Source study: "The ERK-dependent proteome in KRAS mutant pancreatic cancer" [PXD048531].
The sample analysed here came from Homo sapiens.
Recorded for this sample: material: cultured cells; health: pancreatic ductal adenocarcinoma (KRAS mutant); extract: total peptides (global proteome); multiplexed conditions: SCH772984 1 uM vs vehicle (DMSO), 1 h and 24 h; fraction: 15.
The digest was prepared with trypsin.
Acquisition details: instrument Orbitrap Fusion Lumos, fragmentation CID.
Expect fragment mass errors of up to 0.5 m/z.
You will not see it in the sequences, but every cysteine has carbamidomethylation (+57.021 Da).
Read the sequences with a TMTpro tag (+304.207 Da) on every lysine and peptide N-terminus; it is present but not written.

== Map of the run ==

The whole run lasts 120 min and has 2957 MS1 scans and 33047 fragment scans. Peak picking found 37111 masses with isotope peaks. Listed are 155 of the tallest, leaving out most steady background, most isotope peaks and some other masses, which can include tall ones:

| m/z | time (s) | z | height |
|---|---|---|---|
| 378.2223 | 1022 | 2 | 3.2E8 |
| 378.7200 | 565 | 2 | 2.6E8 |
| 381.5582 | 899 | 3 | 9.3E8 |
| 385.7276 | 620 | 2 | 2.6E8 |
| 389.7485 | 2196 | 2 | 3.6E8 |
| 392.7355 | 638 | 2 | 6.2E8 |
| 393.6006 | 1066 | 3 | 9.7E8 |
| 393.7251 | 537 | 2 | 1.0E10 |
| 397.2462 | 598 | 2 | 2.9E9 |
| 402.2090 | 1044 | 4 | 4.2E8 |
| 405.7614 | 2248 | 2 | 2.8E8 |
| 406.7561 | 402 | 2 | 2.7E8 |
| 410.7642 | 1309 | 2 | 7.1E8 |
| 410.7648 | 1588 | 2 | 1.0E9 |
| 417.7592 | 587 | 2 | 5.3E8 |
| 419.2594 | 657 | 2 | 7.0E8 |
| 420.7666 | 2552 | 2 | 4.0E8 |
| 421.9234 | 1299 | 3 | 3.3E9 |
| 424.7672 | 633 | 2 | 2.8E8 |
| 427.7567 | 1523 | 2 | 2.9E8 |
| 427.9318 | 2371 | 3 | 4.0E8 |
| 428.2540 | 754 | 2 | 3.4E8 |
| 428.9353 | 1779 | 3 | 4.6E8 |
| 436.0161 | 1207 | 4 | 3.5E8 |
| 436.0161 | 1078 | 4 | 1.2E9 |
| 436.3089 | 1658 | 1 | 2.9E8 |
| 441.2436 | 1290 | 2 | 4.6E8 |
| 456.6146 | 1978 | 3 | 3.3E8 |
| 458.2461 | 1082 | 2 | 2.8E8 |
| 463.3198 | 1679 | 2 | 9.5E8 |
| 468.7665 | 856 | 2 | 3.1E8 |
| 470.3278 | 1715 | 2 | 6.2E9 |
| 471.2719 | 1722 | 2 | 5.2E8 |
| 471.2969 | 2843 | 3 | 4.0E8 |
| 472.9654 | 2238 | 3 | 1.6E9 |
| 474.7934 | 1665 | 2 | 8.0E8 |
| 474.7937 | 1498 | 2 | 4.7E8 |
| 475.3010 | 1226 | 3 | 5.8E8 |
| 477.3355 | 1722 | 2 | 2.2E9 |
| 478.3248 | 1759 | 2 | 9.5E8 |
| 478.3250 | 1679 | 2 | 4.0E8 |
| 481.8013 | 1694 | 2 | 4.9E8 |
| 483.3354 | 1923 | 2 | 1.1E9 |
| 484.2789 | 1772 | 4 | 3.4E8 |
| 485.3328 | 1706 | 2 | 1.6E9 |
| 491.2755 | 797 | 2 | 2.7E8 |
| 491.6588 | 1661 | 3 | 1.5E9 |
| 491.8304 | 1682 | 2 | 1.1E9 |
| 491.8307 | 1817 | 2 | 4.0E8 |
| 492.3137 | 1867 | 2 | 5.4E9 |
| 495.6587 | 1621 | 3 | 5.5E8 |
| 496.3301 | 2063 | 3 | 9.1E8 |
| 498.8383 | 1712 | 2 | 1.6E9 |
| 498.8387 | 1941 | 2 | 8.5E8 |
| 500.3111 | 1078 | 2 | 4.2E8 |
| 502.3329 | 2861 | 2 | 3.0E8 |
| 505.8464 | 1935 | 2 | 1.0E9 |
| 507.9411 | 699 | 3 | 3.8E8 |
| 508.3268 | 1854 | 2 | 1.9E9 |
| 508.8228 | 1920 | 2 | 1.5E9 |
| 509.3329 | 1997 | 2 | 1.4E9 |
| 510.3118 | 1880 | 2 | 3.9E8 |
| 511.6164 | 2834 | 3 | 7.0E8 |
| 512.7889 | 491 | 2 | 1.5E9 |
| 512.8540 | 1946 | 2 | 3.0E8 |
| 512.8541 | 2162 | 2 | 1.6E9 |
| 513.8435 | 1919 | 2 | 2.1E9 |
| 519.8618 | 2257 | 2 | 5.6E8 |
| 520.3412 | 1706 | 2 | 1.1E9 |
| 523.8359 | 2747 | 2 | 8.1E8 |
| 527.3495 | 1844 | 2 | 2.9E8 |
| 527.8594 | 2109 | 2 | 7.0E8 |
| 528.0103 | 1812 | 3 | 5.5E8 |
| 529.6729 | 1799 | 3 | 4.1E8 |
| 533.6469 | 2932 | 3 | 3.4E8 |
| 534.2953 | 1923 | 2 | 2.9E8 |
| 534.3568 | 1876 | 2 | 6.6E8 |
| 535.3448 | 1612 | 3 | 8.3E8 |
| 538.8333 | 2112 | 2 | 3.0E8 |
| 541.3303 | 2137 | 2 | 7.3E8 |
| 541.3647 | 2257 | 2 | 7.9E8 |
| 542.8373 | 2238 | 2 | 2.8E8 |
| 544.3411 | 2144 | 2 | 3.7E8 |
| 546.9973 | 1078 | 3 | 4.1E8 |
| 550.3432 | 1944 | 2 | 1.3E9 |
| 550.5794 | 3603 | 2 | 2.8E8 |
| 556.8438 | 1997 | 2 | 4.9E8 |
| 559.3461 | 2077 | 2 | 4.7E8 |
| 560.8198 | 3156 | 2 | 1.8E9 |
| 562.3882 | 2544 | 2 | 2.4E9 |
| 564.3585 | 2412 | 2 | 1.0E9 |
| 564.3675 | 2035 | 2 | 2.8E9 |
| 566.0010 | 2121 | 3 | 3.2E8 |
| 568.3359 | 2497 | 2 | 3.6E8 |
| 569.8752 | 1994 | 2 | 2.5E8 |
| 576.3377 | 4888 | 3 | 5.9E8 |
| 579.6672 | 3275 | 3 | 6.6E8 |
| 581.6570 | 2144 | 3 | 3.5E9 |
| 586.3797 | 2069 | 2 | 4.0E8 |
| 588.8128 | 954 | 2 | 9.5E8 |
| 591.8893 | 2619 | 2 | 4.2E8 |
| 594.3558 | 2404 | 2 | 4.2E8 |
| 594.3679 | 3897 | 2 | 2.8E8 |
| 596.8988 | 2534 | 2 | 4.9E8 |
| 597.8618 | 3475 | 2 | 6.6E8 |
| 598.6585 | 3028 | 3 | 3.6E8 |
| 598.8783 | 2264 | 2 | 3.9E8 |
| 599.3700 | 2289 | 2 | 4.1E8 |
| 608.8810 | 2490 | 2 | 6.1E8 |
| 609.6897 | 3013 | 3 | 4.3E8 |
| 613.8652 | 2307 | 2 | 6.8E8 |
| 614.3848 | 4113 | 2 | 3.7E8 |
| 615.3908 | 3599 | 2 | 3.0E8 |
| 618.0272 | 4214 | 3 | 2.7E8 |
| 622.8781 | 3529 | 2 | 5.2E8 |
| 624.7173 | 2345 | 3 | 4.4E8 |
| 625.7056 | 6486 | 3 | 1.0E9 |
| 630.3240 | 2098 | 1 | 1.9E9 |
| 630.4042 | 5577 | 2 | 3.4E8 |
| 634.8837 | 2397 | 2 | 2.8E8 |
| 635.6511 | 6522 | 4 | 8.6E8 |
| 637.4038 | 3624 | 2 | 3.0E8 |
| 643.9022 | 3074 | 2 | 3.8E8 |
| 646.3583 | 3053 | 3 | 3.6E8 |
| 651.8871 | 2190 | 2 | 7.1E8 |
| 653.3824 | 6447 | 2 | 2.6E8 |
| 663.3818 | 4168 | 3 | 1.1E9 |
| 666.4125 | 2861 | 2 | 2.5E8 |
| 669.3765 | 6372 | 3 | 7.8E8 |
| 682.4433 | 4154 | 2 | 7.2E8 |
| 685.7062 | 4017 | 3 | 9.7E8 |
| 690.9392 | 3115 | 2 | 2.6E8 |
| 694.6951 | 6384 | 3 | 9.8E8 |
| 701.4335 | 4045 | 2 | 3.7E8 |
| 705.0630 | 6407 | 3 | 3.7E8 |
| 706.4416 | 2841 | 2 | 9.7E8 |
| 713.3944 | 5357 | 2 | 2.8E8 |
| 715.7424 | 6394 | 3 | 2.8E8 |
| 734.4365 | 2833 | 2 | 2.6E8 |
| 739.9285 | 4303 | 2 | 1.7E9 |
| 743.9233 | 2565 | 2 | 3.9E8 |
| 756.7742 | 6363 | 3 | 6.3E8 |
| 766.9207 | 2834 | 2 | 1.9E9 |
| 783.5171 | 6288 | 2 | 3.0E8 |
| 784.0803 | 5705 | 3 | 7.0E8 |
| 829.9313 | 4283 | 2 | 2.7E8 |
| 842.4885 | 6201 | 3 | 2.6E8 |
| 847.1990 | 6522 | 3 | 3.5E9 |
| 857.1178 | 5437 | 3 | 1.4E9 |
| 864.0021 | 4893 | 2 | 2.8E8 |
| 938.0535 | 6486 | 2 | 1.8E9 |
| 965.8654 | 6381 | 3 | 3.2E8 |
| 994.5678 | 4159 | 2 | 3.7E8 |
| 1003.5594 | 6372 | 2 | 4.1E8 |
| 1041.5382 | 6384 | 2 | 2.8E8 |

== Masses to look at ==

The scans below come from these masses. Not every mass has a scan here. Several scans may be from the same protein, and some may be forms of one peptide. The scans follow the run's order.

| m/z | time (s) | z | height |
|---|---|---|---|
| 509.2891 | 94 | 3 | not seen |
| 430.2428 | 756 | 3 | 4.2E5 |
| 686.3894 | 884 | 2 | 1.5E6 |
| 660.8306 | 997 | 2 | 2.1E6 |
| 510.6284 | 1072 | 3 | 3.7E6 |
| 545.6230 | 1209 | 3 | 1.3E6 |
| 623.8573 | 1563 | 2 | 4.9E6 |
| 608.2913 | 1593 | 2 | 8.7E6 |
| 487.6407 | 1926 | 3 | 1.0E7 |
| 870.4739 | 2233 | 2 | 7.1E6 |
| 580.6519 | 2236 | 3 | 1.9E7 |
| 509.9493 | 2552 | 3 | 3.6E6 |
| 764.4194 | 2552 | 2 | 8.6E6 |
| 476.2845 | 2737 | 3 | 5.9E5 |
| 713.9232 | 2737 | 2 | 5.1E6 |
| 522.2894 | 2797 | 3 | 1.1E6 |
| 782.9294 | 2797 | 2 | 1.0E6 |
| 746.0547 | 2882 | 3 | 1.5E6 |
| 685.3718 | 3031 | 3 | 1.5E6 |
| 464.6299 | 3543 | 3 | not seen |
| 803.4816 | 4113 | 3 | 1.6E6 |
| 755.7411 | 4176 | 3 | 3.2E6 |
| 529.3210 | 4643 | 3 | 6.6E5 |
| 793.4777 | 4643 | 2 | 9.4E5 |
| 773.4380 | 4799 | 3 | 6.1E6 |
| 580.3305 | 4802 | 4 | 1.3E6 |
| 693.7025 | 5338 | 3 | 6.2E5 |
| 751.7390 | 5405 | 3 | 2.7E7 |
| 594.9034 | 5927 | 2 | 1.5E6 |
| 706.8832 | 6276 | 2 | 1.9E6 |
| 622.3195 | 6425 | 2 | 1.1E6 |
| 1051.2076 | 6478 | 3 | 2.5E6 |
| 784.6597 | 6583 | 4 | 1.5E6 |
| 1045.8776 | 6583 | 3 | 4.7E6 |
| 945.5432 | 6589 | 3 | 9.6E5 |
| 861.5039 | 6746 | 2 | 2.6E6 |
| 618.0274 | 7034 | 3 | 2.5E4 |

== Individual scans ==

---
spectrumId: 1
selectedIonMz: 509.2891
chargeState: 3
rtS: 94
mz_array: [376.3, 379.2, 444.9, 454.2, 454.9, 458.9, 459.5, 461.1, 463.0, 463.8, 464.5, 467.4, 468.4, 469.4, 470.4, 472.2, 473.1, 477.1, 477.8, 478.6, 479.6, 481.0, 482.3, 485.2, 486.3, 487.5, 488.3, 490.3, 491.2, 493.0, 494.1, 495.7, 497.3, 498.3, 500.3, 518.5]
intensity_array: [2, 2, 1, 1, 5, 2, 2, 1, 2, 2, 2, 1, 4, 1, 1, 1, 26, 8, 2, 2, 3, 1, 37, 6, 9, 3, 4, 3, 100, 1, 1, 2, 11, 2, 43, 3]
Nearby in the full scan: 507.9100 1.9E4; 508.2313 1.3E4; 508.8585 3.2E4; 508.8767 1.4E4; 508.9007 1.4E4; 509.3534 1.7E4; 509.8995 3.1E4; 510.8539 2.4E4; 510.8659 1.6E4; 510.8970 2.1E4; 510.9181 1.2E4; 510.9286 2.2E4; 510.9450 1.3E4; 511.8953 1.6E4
Match: none found

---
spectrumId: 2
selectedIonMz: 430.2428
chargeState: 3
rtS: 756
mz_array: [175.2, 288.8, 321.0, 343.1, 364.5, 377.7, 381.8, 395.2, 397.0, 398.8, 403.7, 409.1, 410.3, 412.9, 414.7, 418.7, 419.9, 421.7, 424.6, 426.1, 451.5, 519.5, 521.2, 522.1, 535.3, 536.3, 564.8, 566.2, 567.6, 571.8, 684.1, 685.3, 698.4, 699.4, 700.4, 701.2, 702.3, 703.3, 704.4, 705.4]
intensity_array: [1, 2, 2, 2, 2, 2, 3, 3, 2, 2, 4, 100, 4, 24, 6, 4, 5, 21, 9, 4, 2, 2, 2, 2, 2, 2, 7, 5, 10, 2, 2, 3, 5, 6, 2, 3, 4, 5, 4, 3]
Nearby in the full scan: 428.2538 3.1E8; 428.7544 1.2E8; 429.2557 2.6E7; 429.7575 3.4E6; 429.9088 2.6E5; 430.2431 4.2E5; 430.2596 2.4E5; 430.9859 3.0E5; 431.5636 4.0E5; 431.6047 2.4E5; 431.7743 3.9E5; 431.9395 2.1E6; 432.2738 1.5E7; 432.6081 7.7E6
Match: unassigned

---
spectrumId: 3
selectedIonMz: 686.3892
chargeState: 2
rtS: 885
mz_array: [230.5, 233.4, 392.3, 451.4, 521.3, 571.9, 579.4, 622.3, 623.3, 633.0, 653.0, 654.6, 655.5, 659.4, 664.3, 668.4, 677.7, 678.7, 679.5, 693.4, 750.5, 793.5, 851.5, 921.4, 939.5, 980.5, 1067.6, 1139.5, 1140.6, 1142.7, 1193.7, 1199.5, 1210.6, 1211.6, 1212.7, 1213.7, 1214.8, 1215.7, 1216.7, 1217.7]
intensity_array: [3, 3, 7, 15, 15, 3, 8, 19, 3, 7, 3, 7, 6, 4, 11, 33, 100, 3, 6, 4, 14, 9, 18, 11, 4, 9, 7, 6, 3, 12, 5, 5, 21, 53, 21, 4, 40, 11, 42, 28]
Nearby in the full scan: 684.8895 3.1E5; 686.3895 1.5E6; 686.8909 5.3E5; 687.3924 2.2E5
Match: SETGNQK, 99%
From: 5'-3' exoribonuclease 1 (XRN1, Q8IZH2)
Fragment annotation:
677.7  p-H2O++
622.3  b(3)
851.5  y(5)
451.4  y(1)
521.3  b(2)
750.5  y(4)
921.4  b(6)
980.5  y(6)
793.5  b(5)
579.4  y(2)
392.3  b(1)
679.5  b(4)
693.4  y(3)
623.3  b(3) M+1

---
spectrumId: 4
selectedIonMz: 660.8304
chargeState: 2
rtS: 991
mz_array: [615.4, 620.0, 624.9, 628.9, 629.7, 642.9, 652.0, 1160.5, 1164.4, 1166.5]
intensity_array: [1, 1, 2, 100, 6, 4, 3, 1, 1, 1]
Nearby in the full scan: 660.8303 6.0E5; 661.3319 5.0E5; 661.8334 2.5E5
Match: GM(+15.99)SSTFSQR, 60% or another sequence or form, 40%
From: U5 small nuclear ribonucleoprotein TSSC4 (TSSC4, Q9Y5U2), if the peptide is right
Fragment annotation:
652.0  p-H2O++

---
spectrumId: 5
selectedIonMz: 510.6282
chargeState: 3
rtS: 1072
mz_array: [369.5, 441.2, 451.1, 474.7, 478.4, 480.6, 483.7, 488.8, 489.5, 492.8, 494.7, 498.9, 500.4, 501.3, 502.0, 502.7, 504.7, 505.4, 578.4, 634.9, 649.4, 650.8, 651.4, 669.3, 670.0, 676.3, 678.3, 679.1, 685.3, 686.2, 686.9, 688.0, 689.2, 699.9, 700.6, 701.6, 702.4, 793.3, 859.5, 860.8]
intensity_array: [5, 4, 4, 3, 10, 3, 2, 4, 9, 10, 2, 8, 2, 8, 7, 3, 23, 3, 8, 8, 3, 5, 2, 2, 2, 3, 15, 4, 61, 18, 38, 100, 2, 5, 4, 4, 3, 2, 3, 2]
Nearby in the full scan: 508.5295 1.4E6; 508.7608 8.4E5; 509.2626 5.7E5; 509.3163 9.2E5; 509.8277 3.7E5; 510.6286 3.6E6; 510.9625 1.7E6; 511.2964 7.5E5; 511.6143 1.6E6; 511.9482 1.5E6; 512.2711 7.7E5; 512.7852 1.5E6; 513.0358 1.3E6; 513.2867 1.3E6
Match: KGSCNLSR, 99%
From: Glutamine--fructose-6-phosphate aminotransferase [isomerizing] 1 (GFPT1, Q06210)
Fragment annotation:
504.7  p-H2O+++
678.3  b(7)++
489.5  y(4)
634.9  b(6)++
578.4  b(5)++
649.4  y(5)
793.3  y(7)

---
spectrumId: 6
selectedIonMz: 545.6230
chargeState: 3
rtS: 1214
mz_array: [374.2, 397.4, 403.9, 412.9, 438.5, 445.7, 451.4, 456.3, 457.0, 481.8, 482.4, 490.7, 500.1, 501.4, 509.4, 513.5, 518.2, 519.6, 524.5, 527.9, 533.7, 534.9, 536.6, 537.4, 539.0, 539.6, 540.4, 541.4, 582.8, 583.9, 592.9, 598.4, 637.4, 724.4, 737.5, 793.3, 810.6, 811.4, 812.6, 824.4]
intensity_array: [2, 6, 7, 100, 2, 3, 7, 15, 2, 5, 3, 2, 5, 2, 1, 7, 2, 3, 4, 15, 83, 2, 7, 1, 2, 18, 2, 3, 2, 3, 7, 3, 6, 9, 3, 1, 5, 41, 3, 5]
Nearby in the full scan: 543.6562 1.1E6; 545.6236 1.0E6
Match: SSSASSPEM(+15.99)K, 99%
From: Serine/arginine repetitive matrix protein 2 (SRRM2, Q9UQ35)
Fragment annotation:
412.9  y(4)++
811.4  b(6)
539.6  p-H2O+++
456.3  y(5)++
724.4  b(5)
592.9  b(9)++
637.4  b(4)
824.4  y(4)
598.4  y(2)

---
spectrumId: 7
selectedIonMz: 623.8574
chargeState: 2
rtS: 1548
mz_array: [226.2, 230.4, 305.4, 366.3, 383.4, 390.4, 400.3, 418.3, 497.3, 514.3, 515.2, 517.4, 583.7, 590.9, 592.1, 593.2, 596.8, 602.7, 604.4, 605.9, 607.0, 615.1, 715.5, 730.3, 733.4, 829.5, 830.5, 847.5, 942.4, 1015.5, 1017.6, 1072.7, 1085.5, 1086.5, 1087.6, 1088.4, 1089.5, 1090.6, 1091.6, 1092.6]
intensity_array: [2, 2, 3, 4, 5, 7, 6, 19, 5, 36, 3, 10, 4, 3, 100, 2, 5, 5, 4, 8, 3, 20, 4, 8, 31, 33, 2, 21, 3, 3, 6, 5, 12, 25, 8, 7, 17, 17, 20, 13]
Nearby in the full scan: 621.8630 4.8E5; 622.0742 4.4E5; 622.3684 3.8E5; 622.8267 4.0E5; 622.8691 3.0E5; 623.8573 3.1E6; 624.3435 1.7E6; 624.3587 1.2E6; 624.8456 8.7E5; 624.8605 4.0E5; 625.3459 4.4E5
Match: IVSENPQR, 99%
From: Malonate--CoA ligase ACSF3, mitochondrial (ACSF3, Q4G176)
Fragment annotation:
514.3  y(4)
829.5  y(7)
733.4  b(4)
847.5  b(5)
615.1  p-H2O++
418.3  b(1)
517.4  b(2)
730.3  y(6)
390.4  a(1)
400.3  y(3)
1072.7  b(7)
497.3  y(4)-NH3
604.4  b(3)
715.5  b(4)-H2O
515.2  y(4) M+1

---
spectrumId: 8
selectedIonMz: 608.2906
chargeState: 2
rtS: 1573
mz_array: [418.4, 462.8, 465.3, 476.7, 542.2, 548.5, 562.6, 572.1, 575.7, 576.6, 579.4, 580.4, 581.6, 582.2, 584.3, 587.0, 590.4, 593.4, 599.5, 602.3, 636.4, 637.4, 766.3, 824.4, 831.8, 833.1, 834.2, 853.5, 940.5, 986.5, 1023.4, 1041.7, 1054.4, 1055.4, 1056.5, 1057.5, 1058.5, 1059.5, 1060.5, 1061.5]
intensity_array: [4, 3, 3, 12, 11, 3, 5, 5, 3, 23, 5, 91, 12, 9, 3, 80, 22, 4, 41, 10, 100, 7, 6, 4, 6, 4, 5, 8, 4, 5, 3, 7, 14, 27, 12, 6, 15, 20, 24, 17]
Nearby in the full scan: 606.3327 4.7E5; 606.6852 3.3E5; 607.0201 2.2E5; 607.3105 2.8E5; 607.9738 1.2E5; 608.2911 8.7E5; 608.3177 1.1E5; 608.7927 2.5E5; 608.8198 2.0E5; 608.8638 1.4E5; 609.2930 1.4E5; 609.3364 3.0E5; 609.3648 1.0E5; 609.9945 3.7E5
Match: CDWSSTR, 99%
From: Integrin alpha-V (ITGAV, P06756)
Fragment annotation:
636.4  y(5)
580.4  b(2)
599.5  p-H2O++
853.5  b(4)
1041.7  b(6)
637.4  y(5) M+1
766.3  b(3)
940.5  b(5)
465.3  b(1)

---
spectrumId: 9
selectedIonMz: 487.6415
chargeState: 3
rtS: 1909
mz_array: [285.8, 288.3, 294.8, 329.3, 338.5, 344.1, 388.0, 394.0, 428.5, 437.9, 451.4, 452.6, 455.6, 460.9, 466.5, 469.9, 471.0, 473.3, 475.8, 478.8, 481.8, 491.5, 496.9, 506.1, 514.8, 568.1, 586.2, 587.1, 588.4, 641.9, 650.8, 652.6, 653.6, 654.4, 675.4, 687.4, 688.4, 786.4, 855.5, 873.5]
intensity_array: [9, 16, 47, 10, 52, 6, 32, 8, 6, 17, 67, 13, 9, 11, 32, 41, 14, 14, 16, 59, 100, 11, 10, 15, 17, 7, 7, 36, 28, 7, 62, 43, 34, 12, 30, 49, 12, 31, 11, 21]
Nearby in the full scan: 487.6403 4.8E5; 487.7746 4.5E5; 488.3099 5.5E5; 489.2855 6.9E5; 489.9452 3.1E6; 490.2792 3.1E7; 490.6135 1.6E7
Match: VSPVVSHK, 99%
From: Integrin alpha-V (ITGAV, P06756)
Fragment annotation:
481.8  p-H2O+++
451.4  y(1)
687.4  b(4)
294.8  y(2)++ or b(3)++
388.0  y(4)++
786.4  b(5)
675.4  y(3)
588.4  y(2) or b(3)
873.5  y(5) or b(6)
506.1  b(7)++
473.3  b(2)-H2O
452.6  y(1) M+1
688.4  b(4) M+1
855.5  b(6)-H2O or y(5)-H2O
491.5  b(2)
496.9  b(7)-H2O++
394.0  b(5)++
344.1  b(4)++

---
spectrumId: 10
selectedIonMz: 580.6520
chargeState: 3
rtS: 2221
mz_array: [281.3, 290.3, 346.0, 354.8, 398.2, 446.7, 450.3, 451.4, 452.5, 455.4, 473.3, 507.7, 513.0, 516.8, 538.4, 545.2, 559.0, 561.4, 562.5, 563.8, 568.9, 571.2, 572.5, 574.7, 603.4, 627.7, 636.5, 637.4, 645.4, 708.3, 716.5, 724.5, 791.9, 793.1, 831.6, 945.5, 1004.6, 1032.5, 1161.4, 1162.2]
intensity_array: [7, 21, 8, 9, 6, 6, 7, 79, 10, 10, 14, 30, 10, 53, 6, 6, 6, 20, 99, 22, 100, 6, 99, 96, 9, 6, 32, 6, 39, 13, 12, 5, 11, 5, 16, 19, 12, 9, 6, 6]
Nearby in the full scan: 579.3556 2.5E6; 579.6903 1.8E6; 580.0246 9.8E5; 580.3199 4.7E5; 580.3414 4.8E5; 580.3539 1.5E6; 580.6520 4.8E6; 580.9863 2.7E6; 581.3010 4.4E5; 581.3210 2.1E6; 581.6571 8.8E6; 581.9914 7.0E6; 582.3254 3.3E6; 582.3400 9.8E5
Match: PGGSLDNSEQK, 99%
From: Mitochondrial import inner membrane translocase subunit Tim13 (TIMM13, Q9Y5L4)
Fragment annotation:
572.5  b(9)-H2O++
574.7  p-H2O+++
451.4  y(1)
516.8  b(8)++
645.4  b(10)++
636.5  b(10)-H2O++
507.7  b(8)-H2O++
290.3  y(2)++
561.4  y(2)-H2O
945.5  b(7)
831.6  b(6)
473.3  b(7)++
708.3  y(3)
716.5  b(5)
1004.6  a(8)
513.0  y(6)++
452.5  y(1) M+1
455.4  y(5)++
1032.5  b(8)
354.8  y(3)++
603.4  b(4)
398.2  y(4)++

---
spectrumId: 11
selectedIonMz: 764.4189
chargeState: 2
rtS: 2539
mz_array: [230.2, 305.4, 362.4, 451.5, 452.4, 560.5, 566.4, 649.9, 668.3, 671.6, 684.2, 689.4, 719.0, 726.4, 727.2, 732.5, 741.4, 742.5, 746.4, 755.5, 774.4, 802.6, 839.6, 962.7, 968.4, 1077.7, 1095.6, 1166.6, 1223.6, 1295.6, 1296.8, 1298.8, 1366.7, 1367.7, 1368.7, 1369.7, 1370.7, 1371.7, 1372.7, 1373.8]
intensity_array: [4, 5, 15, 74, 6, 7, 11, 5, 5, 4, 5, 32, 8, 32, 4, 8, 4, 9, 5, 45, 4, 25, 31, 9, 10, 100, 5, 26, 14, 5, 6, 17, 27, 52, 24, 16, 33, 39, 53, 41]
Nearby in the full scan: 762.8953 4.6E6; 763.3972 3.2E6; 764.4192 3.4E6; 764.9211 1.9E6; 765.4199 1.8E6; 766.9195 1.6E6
Match: GPTEICDK, 99%
From: UPF0729 protein C18orf32 (C18orf32, Q8TCD1)
Fragment annotation:
1077.7  b(7)
451.5  y(1)
755.5  p-H2O++
689.4  b(4)
726.4  y(3)
839.6  y(4)
1166.6  y(7)
802.6  b(5)
362.4  b(1)
566.4  y(2)
968.4  y(5)
962.7  b(6)
560.5  b(3)
452.4  y(1) M+1
671.6  b(4)-H2O
727.2  y(3) M+1
774.4  a(5)

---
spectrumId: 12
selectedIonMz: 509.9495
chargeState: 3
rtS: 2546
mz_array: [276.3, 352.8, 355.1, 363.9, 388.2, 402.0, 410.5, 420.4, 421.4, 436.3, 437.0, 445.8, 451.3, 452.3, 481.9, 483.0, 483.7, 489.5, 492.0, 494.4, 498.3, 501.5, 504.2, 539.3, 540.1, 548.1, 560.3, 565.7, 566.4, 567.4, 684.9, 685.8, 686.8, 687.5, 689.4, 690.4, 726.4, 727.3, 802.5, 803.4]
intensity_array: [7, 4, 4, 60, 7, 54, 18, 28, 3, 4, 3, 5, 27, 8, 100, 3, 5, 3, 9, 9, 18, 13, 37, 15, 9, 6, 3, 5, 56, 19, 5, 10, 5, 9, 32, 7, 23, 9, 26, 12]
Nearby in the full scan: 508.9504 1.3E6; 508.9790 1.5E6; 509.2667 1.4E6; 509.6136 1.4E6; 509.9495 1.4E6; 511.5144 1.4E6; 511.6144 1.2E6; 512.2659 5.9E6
The same neutral mass as scan 11, in a different charge state and at about the same time. Recurring here: that scan's b(3), b(4), b(5), y(1), y(2) and y(3).
Match: GPTEICDK, 99%
From: UPF0729 protein C18orf32 (C18orf32, Q8TCD1)
Fragment annotation:
481.9  b(6)++
363.9  y(3)++
566.4  y(2)
402.0  b(5)++
504.2  p-H2O+++
689.4  b(4)
420.4  y(4)++
451.3  y(1)
802.5  b(5)
726.4  y(3)
567.4  y(2) M+1
539.3  b(7)++
803.4  b(5) M+1
727.3  y(3) M+1
452.3  y(1) M+1
690.4  b(4) M+1
560.3  b(3)

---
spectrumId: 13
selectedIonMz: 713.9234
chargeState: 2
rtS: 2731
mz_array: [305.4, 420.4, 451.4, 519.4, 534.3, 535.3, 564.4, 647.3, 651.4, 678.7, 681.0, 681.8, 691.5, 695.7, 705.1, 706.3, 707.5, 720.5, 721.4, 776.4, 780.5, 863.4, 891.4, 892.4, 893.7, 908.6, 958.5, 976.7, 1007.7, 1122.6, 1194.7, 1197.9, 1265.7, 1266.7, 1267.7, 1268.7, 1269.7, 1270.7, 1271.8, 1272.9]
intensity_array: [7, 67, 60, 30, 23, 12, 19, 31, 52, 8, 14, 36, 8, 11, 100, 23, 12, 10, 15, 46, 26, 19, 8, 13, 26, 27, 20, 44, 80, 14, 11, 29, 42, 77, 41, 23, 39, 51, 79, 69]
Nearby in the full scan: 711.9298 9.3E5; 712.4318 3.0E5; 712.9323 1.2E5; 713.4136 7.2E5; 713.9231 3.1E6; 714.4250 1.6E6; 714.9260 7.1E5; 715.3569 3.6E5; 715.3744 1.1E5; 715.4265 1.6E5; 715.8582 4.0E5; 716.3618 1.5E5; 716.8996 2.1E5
Match: DVQESLK, 99%
From: Origin recognition complex subunit 2 (ORC2, Q13416)
Fragment annotation:
705.1  p-H2O++
1007.7  y(6)
420.4  b(1)
451.4  y(1)
651.4  y(3)
776.4  b(4)
976.7  b(6)
647.3  b(3)
519.4  b(2)
908.6  y(5)
780.5  y(4)
958.5  b(6)-H2O
863.4  b(5)
564.4  y(2)

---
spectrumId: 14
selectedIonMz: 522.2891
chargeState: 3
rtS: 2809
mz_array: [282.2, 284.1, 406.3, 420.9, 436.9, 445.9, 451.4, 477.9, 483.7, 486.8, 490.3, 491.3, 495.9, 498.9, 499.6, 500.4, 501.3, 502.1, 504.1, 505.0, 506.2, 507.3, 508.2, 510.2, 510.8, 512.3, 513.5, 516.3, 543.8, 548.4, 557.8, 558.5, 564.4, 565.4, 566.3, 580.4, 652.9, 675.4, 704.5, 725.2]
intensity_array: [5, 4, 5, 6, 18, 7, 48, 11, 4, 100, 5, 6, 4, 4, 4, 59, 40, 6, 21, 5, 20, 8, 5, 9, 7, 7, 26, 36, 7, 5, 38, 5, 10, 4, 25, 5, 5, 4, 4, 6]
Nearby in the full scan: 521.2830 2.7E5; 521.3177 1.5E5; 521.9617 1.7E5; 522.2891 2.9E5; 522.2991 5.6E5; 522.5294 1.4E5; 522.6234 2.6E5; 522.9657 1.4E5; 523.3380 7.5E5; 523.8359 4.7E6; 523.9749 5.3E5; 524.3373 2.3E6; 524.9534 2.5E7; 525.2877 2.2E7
Match: EYQM(+15.99)ELK, 98%
From: DNA repair protein RAD50 (RAD50, Q92878)
Fragment annotation:
451.4  y(1)
557.8  b(6)++
516.3  p-H2O+++
566.3  y(6)++
436.9  b(4)++
564.4  y(2)
725.2  b(3)
420.9  y(4)++
406.3  a(1)
675.4  y(3)-H2O
565.4  y(2) M+1

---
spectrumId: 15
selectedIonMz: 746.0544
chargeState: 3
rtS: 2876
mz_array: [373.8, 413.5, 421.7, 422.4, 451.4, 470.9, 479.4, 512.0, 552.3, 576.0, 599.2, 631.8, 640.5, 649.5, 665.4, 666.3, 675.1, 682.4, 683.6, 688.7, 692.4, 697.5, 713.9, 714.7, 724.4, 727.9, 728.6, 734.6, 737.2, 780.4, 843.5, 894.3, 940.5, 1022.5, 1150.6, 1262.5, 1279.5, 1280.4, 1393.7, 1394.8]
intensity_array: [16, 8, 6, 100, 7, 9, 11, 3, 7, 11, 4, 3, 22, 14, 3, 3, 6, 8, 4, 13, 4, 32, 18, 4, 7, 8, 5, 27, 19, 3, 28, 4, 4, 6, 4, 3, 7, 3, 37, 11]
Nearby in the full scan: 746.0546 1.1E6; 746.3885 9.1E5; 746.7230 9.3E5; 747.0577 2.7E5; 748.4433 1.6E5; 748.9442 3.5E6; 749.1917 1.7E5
Match: SSWDNQQENPPPTK, 99%
From: Transforming acidic coiled-coil-containing protein 2 (TACC2, O95359)
Fragment annotation:
422.4  y(5)++
1393.7  b(9)
697.5  b(9)++
843.5  y(5)
640.5  b(8)++
737.2  b(10)-H2O++
373.8  y(4)++
649.5  y(3)
479.4  b(2) or y(6)++
1394.8  b(9) M+1
576.0  b(7)++
552.3  y(2)
1279.5  b(8)
1022.5  b(6)
728.6  y(4)-H2O
1150.6  b(7)
894.3  b(5)
940.5  y(6)-NH3
1280.4  b(8) M+1
665.4  b(3)
780.4  b(4)
1262.5  b(8)-NH3

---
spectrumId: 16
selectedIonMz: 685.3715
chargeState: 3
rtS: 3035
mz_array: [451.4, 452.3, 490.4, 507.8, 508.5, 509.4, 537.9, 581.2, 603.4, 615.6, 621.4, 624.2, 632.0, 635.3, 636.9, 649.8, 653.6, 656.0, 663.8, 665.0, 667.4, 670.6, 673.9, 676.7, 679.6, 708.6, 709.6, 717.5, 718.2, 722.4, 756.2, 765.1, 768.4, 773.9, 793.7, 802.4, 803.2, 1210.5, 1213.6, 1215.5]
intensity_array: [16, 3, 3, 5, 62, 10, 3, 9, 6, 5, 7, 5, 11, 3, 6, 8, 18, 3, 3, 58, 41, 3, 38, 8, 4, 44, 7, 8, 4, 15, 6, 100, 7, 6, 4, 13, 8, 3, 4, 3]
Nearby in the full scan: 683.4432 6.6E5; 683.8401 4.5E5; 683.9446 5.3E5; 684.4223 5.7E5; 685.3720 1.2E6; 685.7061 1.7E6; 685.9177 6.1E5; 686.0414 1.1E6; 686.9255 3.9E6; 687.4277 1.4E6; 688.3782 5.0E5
Match: ADAGPSGQGDSVSIGK, 90%
From: G protein-regulated inducer of neurite outgrowth 1 (GPRIN1, Q7Z2K8)
Fragment annotation:
765.1  b(14)-H2O++
508.5  y(2)
665.0  b(12)-H2O++
708.6  y(4)
673.9  b(12)++
451.4  y(1)
802.4  b(15)++
509.4  y(2) M+1
581.2  b(10)++
717.5  b(13)++
621.4  y(3)
709.6  y(4) M+1
603.4  y(3)-H2O
793.7  b(15)-H2O++
679.6  p-H2O+++
490.4  y(2)-H2O
452.3  y(1) M+1

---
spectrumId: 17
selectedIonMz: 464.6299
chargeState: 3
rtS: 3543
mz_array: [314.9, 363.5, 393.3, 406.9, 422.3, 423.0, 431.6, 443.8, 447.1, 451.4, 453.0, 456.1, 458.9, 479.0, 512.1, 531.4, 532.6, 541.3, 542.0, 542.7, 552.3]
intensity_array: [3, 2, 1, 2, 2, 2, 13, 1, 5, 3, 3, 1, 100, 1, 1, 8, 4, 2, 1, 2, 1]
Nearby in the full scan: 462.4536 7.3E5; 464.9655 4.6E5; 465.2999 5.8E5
Match: LLPPSEK, 80% or another sequence or form, 20%
From: Heterogeneous nuclear ribonucleoprotein U-like protein 2 (HNRNPUL2, Q1KMD3), if the peptide is right
Fragment annotation:
458.9  p-H2O+++
431.6  y(5)++
531.4  b(2)
532.6  b(2) M+1
451.4  y(1)
406.9  b(5)++

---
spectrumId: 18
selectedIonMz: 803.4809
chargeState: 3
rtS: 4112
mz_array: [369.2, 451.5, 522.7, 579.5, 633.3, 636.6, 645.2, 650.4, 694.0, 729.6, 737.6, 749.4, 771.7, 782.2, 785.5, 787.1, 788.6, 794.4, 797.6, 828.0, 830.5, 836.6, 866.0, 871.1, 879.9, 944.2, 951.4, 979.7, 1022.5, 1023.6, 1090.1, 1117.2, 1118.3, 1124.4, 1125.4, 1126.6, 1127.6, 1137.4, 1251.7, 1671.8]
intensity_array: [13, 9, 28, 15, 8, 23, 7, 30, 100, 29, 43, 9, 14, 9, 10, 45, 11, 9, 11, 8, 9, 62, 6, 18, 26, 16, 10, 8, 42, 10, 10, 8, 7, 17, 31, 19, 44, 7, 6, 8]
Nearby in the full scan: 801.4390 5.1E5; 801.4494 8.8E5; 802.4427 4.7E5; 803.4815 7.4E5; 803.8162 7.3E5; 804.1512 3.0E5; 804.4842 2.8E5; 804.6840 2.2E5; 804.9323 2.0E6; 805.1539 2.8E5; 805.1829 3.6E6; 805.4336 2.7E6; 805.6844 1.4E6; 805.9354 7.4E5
Match: KPPLLNN(+0.98)ADSVQAK, 95%
From: Poly [ADP-ribose] polymerase 1 (PARP1, P09874)
Fragment annotation:
694.0  b(7)++
836.6  y(5) or y(13)++
787.1  b(9)++
737.6  b(1)
1022.5  y(7)
650.4  y(3)
729.6  b(8)++
522.7  b(4)++ or y(2)
879.9  b(11)++
636.6  b(6)++
871.1  b(11)-H2O++
944.2  b(12)++
579.5  b(5)++
369.2  b(1)++
797.6  p-H2O+++
951.4  y(6)
1023.6  y(7) M+1
830.5  b(10)++
451.5  y(1)
749.4  y(4)
979.7  b(13)++
1671.8  y(13)
633.3  y(3)-NH3
1137.4  y(8)
1251.7  y(9)

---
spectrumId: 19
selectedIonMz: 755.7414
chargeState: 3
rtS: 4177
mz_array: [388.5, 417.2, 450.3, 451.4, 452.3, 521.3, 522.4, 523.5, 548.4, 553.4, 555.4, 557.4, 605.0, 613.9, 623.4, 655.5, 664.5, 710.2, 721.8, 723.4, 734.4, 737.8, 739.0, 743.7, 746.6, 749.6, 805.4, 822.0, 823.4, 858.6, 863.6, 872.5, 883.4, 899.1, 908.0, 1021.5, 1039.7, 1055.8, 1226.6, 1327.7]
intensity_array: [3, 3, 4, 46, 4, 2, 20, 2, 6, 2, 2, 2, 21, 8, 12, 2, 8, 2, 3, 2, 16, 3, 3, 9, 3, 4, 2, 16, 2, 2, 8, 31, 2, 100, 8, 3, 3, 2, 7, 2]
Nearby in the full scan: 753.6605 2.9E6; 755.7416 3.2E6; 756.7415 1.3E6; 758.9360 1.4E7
Match: TFTTQETITN(+0.98)AETAK, 99%
From: Glucose-6-phosphate isomerase (GPI, P06744)
Fragment annotation:
899.1  b(14)-H2O++
451.4  y(1)
872.5  b(13)++
605.0  b(8)-H2O++
522.4  y(2)
734.4  y(4)-H2O
822.0  b(12)++
623.4  y(3)
613.9  b(8)++
863.6  b(13)-H2O++
664.5  b(9)++
908.0  b(14)++
1226.6  b(8)
548.4  b(7)-H2O++
452.3  y(1) M+1
1039.7  y(7)
1021.5  y(7)-H2O
721.8  b(10)++
655.5  b(9)-H2O++
557.4  b(7)++
1327.7  b(9)
553.4  b(2)
523.5  y(2) M+1

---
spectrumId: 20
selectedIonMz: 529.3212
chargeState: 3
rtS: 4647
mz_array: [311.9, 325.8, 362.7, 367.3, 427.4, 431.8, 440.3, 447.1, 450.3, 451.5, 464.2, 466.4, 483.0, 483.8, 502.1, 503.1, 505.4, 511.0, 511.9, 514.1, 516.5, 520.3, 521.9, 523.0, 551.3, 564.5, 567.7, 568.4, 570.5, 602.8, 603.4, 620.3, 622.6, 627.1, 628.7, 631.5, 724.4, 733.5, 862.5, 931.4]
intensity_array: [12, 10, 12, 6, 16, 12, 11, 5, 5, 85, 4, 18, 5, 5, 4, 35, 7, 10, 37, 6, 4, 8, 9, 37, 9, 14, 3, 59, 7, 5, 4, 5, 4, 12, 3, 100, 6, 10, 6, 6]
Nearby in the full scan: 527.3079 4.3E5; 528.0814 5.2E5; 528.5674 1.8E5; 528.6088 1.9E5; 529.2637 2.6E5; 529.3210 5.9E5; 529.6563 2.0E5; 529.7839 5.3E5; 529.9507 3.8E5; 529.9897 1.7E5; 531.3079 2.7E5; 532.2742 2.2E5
Match: TTIIECLK, 99%
From: DNA repair protein RAD50 (RAD50, Q92878)
Fragment annotation:
451.5  y(1)
568.4  b(7)++
511.9  b(6)++
523.0  p-H2O+++
503.1  b(6)-H2O++
427.4  y(4)++
564.5  y(2)
362.7  y(3)++
431.8  b(5)++
733.5  b(4)
724.4  y(3)
862.5  b(5)
367.3  b(4)++
483.8  y(5)++
620.3  b(3)

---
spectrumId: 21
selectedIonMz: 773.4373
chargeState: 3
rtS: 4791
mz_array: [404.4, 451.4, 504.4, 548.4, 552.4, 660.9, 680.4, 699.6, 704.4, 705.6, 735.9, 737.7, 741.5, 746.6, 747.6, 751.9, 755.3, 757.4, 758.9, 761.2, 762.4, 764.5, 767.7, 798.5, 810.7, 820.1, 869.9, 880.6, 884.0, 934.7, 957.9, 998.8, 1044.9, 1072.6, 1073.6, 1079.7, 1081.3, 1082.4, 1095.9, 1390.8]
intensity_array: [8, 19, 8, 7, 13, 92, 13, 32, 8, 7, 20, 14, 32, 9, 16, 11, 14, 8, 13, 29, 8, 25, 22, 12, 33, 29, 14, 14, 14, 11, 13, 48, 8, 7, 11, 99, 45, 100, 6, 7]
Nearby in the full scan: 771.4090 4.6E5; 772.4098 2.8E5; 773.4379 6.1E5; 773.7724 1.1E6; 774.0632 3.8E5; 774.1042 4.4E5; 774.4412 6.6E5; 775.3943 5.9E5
Match: VFEGNRPTN(+0.98)SIVFTK, 95%
From: Glucose-6-phosphate isomerase (GPI, P06744)
Fragment annotation:
660.9  b(9)++
998.8  y(6)
810.7  b(12)++
699.6  y(3)
820.1  y(12)++
761.2  b(11)++
767.7  p-H2O+++
451.4  y(1)
884.0  b(13)++
737.7  b(4)
680.4  b(3)
552.4  y(2)
957.9  y(14)++
798.5  y(4)
934.7  b(14)++
504.4  b(6)++
404.4  b(1)
704.4  b(10)++
1390.8  b(10)-NH3
548.4  y(7)-H2O++

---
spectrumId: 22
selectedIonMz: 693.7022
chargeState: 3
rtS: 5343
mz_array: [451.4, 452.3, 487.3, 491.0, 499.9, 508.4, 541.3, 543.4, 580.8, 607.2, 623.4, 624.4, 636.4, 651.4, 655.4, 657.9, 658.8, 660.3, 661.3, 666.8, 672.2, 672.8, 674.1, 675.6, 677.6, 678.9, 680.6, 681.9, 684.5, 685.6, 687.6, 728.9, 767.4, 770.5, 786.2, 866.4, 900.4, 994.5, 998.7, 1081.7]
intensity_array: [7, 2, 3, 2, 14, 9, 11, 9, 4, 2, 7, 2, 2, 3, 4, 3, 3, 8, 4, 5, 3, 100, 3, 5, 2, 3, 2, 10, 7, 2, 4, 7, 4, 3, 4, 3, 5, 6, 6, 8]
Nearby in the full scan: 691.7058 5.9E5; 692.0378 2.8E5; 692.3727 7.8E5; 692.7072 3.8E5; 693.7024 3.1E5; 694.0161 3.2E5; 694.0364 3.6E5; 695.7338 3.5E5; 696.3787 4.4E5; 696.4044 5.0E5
Match: M(+15.99)AIMVQSPMFDGK, 95%
From: Poly [ADP-ribose] polymerase 1 (PARP1, P09874)
Fragment annotation:
499.9  y(6)++
541.3  b(7)++
543.4  y(7)++
508.4  y(2)
1081.7  b(7)
451.4  y(1)
623.4  y(3)
728.9  b(10)++
998.7  y(6)
994.5  b(6)
655.4  b(9)++
767.4  b(4)
770.5  y(4)
866.4  b(5)
636.4  b(3)
624.4  y(3) M+1

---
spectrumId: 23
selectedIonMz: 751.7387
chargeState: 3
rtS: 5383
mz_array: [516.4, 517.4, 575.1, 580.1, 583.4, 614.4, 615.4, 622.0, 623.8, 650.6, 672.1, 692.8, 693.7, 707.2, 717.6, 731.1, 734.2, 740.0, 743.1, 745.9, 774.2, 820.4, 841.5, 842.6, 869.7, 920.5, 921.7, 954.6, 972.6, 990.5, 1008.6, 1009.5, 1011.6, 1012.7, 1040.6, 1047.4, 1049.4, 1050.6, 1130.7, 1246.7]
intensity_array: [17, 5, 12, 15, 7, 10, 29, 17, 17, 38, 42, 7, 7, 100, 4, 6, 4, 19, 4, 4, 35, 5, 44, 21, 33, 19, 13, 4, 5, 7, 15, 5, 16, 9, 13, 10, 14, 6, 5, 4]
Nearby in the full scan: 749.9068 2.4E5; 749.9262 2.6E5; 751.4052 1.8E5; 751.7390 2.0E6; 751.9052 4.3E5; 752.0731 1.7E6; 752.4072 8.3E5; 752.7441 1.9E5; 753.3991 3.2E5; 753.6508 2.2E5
Match: GTEDITSPHGIPLDLLDR, 99%
From: RuvB-like 1 (RUVBL1, Q9Y265)
Fragment annotation:
707.2  b(11)++ or b(4)
841.5  y(7)
650.6  b(10)++
774.2  y(14)++
869.7  b(14)++
842.6  y(7) M+1
622.0  b(9)++
516.4  y(4)
623.8  y(11)++
1011.6  y(9)
1008.6  b(7)
575.1  y(10)++
614.4  y(11)-H2O++ or y(5)-NH3
1012.7  y(9) M+1
990.5  b(7)-H2O
1009.5  b(7) M+1
517.4  y(4) M+1
820.4  b(5)
1130.7  y(10)-H2O
717.6  y(13)++
954.6  y(8)

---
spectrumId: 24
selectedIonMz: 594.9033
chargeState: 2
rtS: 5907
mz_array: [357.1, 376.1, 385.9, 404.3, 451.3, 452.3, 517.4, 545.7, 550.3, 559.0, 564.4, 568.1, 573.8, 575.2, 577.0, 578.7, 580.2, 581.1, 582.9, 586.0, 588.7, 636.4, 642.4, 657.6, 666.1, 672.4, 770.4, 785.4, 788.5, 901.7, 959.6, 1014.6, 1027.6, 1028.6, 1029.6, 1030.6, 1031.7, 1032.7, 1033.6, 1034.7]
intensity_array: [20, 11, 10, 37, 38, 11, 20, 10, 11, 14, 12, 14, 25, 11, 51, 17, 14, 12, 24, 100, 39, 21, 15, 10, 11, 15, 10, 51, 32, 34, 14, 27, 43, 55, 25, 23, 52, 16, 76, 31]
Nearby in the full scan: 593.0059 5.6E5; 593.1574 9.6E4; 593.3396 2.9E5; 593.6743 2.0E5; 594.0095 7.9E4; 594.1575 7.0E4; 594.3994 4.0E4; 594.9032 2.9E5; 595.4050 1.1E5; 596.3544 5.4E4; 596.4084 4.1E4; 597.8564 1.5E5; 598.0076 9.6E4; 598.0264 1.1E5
Match: VLASLIIR, 99%
From: DNA repair protein RAD50 (RAD50, Q92878)
Fragment annotation:
586.0  p-H2O++
785.4  y(7)
404.3  b(1)
901.7  b(6)
788.5  b(5)
1014.6  b(7)
517.4  b(2)
672.4  y(6)
376.1  a(1)
770.4  b(5)-H2O

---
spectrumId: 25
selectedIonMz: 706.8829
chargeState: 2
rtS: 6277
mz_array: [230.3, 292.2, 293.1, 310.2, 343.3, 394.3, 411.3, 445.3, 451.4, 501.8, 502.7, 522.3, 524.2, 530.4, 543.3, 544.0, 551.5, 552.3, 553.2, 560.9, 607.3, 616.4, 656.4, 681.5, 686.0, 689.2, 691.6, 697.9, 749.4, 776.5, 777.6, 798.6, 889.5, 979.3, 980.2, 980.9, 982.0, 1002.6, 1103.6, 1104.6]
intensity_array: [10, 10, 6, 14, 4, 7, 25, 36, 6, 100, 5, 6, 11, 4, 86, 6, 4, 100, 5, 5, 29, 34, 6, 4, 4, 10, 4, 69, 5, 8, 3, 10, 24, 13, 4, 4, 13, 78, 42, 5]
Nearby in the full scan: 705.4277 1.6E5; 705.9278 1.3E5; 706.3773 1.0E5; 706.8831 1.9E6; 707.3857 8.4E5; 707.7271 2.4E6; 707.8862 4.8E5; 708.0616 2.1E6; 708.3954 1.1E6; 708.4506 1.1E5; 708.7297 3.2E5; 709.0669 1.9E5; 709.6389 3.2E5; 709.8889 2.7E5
Match: DVQELLTQY, 99%
From: Signal recognition particle subunit SRP54 (SRP54, P61011)
Fragment annotation:
1002.6  b(6)
697.9  p-H2O++
1103.6  b(7)
411.3  y(3)
889.5  b(5)
310.2  y(2)
524.2  y(4)
292.2  y(2)-H2O
776.5  b(4)
394.3  y(3)-NH3
1104.6  b(7) M+1
749.4  y(6)-NH3
777.6  b(4) M+1

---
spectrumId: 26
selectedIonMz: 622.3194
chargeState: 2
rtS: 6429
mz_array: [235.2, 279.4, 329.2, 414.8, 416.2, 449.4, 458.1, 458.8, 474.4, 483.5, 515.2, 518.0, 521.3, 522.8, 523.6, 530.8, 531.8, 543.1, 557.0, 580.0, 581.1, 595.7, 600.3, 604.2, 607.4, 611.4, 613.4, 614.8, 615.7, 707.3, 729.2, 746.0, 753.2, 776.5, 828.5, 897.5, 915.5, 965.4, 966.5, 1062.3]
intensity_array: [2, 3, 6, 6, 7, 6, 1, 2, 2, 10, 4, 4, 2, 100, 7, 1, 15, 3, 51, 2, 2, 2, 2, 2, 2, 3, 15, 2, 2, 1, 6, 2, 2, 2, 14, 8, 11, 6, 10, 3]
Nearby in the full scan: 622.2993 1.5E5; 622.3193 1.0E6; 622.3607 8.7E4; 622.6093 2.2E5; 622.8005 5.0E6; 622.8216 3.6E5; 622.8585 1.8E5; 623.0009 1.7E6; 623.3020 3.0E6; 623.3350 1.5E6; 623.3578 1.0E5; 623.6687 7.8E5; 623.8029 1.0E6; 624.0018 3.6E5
Match: GYGFVSFY, 99%
From: Nucleolysin TIAR (TIAL1, Q01085)
Fragment annotation:
613.4  p-H2O++
828.5  b(5)
915.5  b(6)
897.5  b(6)-H2O
416.2  y(3)
329.2  y(2)
515.2  y(4)

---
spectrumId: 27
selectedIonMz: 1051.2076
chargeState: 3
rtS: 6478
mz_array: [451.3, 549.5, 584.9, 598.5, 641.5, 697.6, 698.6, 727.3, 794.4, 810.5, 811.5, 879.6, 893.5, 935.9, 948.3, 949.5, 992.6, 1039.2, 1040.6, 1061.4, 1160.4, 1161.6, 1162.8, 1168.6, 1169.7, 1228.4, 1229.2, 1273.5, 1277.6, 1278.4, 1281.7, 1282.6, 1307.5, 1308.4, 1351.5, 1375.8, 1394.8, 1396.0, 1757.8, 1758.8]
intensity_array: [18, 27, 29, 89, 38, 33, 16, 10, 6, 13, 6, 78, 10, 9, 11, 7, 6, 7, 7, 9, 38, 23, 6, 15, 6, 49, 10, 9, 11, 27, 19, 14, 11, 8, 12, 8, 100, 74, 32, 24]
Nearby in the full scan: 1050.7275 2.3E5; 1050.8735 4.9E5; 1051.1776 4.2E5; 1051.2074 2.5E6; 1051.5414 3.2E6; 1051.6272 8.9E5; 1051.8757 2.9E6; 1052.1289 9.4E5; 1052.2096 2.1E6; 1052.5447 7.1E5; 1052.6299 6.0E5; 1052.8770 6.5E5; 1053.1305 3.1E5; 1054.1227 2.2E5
Match: VADGM(+15.99)VFGALLPCEECSGQLVFK, 90%
From: Poly [ADP-ribose] polymerase 1 (PARP1, P09874)
Fragment annotation:
1394.8  b(11)
598.5  y(2)
879.6  y(12)++
1396.0  b(11) M+1
1228.4  b(20)++
641.5  b(10)++
697.6  y(3) or b(11)++
1757.8  y(12)
584.9  b(9)++
549.5  b(8)++
1758.8  y(12) M+1
1281.7  b(10) or y(20)++
451.3  y(1)
1168.6  b(9)
810.5  y(4)
1351.5  b(22)++
1277.6  b(21)++
893.5  b(6)
935.9  y(13)++
1040.6  b(7)
992.6  y(14)++
1169.7  b(9) M+1
794.4  b(5)
811.5  y(4) M+1

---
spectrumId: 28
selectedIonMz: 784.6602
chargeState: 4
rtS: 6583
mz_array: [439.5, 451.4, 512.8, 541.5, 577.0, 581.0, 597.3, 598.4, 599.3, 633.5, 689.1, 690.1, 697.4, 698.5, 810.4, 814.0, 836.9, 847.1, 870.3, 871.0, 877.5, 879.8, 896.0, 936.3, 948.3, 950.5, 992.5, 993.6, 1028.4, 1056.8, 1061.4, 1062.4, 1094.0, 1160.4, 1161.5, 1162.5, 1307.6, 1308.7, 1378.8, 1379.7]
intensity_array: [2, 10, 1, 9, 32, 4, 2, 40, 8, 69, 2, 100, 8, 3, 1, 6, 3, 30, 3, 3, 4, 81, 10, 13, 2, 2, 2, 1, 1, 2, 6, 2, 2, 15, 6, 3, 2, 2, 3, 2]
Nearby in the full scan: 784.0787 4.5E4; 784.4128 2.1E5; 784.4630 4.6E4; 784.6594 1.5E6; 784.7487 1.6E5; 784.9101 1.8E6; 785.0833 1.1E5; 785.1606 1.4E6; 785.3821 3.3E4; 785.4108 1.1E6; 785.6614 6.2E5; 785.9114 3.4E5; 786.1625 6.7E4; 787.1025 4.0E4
Relative to scan 27, this peptide measures about 15.99 Da lighter. Recurring here: scan 27's y(1), y(2), y(12)++, y(13)++ and y(14)++. Moved by the same mass, divided by the ion's charge: that scan's b(6) to 877.5, b(8)++ to 541.5, b(9)++ to 577.0, b(10)++ to 633.5, b(11) to 1378.8.
Match: VADGMVFGALLPCEECSGQLVFK, 99%
From: Poly [ADP-ribose] polymerase 1 (PARP1, P09874)
Fragment annotation:
690.1  b(11)++
879.8  y(12)++
633.5  b(10)++
598.4  y(2)
577.0  b(9)++
936.3  y(13)++
451.4  y(1)
541.5  b(8)++
697.4  y(3)
599.3  y(2) M+1
877.5  b(6)
1378.8  b(11)
698.5  y(3) M+1
992.5  y(14)++
1379.7  b(11) M+1

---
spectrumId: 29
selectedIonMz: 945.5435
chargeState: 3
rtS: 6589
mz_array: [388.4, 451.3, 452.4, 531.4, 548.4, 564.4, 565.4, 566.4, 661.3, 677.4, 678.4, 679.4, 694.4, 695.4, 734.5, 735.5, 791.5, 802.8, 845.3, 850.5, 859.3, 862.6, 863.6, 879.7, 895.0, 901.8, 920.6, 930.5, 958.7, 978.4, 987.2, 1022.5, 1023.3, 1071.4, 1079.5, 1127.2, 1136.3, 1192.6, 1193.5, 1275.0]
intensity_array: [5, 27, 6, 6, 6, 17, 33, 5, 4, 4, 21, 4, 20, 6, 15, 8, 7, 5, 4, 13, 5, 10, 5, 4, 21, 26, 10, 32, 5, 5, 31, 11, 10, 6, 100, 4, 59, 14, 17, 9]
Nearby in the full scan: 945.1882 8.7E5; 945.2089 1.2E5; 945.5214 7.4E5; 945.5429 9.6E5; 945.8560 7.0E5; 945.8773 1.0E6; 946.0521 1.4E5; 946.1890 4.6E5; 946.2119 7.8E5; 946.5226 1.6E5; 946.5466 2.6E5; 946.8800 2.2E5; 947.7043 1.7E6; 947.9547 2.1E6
Match: LLYPADTPVGNDQLLEILNK, 99%
From: Periostin (POSTN, Q15063)
Fragment annotation:
1079.5  b(17)++
565.4  y(2)
987.2  y(15)++
451.3  y(1)
901.8  b(14)++
678.4  y(3)
694.4  b(3)
1192.6  b(19)++
1022.5  y(16)++ or b(16)++
920.6  y(5)
862.6  b(5)
1275.0  y(8)
531.4  b(2)
452.4  y(1) M+1
548.4  y(2)-NH3
566.4  y(2) M+1
863.6  b(5) M+1
679.4  y(3) M+1

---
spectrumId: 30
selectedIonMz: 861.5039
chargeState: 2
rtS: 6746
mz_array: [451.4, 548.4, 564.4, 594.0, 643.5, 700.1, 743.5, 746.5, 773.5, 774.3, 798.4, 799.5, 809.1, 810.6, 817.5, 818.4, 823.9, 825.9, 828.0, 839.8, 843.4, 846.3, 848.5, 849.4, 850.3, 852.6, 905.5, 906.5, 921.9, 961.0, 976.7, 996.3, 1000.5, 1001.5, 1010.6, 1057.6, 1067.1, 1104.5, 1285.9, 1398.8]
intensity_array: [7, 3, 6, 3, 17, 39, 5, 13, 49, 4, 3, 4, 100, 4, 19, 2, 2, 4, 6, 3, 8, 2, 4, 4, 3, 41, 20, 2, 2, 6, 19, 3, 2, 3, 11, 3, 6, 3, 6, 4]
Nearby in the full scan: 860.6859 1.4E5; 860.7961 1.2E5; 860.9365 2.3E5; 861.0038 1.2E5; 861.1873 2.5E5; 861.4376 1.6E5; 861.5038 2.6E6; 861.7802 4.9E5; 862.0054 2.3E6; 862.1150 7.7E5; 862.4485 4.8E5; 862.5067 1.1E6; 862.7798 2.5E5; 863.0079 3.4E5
Match: ALESSIAPIVIFAS, 90%
From: RuvB-like 1 (RUVBL1, Q9Y265)
Fragment annotation:
852.6  p-H2O++
905.5  b(6)
976.7  b(7)
817.5  y(8)
746.5  y(7)
1285.9  b(10)
799.5  y(8)-H2O
1398.8  b(11)
1104.5  y(11)
818.4  y(8) M+1
906.5  b(6) M+1

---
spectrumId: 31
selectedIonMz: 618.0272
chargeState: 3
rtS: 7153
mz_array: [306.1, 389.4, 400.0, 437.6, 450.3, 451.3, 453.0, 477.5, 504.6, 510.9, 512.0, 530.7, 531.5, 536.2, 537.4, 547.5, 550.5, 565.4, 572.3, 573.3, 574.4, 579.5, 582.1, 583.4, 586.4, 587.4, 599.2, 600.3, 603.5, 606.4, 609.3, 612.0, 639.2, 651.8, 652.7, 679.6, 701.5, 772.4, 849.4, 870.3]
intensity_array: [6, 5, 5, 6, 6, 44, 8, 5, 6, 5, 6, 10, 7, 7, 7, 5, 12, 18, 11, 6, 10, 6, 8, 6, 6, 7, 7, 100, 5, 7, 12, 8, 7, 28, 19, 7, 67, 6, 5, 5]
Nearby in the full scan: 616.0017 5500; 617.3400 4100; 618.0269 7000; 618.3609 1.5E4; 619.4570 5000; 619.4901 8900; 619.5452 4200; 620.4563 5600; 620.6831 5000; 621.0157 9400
Match: unknown

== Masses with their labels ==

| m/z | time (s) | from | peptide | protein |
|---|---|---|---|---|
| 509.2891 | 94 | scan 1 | unknown | - |
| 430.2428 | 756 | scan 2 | unknown | - |
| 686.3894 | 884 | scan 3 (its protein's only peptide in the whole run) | SETGNQK | XRN1 (rests on one peptide) |
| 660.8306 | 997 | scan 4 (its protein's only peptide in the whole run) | GM(+15.99)SSTFSQR (uncertain) | TSSC4, if the peptide is right (rests on one peptide) |
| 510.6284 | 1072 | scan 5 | KGSCNLSR | GFPT1 |
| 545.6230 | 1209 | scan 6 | SSSASSPEM(+15.99)K | SRRM2 |
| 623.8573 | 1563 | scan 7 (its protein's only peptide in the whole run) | IVSENPQR | ACSF3 (rests on one peptide) |
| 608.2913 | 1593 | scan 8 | CDWSSTR | ITGAV |
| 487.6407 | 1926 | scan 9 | VSPVVSHK | ITGAV |
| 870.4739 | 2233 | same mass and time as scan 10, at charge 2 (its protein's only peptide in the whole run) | PGGSLDNSEQK | TIMM13 (rests on one peptide) |
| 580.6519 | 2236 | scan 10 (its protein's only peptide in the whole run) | PGGSLDNSEQK | TIMM13 (rests on one peptide) |
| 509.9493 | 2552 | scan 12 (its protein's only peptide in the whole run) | GPTEICDK | C18orf32 (rests on one peptide) |
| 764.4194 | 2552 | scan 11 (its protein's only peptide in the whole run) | GPTEICDK | C18orf32 (rests on one peptide) |
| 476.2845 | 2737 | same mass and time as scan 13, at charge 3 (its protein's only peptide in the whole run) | DVQESLK | ORC2 (rests on one peptide) |
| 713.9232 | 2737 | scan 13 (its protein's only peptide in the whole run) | DVQESLK | ORC2 (rests on one peptide) |
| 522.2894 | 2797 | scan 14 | EYQM(+15.99)ELK | RAD50 |
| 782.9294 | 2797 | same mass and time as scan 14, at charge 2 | EYQM(+15.99)ELK | RAD50 |
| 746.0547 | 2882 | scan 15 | SSWDNQQENPPPTK | TACC2 |
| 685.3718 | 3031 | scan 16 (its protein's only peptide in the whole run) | ADAGPSGQGDSVSIGK | GPRIN1 (rests on one peptide) |
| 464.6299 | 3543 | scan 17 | LLPPSEK (uncertain) | HNRNPUL2, if the peptide is right |
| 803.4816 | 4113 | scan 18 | KPPLLNN(+0.98)ADSVQAK | PARP1 |
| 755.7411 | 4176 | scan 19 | TFTTQETITN(+0.98)AETAK | GPI |
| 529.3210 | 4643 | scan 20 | TTIIECLK | RAD50 |
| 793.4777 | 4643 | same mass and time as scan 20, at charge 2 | TTIIECLK | RAD50 |
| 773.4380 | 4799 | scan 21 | VFEGNRPTN(+0.98)SIVFTK | GPI |
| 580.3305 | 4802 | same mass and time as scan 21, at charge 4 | VFEGNRPTN(+0.98)SIVFTK | GPI |
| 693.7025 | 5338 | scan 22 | M(+15.99)AIMVQSPMFDGK | PARP1 |
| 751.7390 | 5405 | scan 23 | GTEDITSPHGIPLDLLDR | RUVBL1 |
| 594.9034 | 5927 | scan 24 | VLASLIIR | RAD50 |
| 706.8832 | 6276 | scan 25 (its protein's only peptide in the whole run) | DVQELLTQY | SRP54 (rests on one peptide) |
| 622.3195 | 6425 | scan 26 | GYGFVSFY | TIAL1 |
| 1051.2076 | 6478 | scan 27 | VADGM(+15.99)VFGALLPCEECSGQLVFK | PARP1 |
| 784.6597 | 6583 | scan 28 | VADGMVFGALLPCEECSGQLVFK | PARP1 |
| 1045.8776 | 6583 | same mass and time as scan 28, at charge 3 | VADGMVFGALLPCEECSGQLVFK | PARP1 |
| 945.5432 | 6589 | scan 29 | LLYPADTPVGNDQLLEILNK | POSTN |
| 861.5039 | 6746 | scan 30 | ALESSIAPIVIFAS | RUVBL1 |
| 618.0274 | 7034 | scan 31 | unknown | - |

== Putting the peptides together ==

- Scans 8 and 9: 2 peptides of Integrin alpha-V (ITGAV, P06756). These scans cover residues 89-95 and 756-763 of its 1048 residues.
- Scans 14, 20 and 24: 3 peptides of DNA repair protein RAD50 (RAD50, Q92878). These scans cover residues 43-50, 205-211 and 1207-1214 of its 1312 residues.
- Scans 18, 22, 27 and 28: 3 peptides of Poly [ADP-ribose] polymerase 1 (PARP1, P09874). These scans cover residues 35-47, 283-305 and 748-761 of its 1014 residues.
- Scans 19 and 21: 2 peptides of Glucose-6-phosphate isomerase (GPI, P06744). These scans cover residues 212-226 and 467-481 of its 558 residues.
- Scans 23 and 30: 2 peptides of RuvB-like 1 (RUVBL1, Q9Y265). These scans cover residues 318-331 and 340-357 of its 456 residues.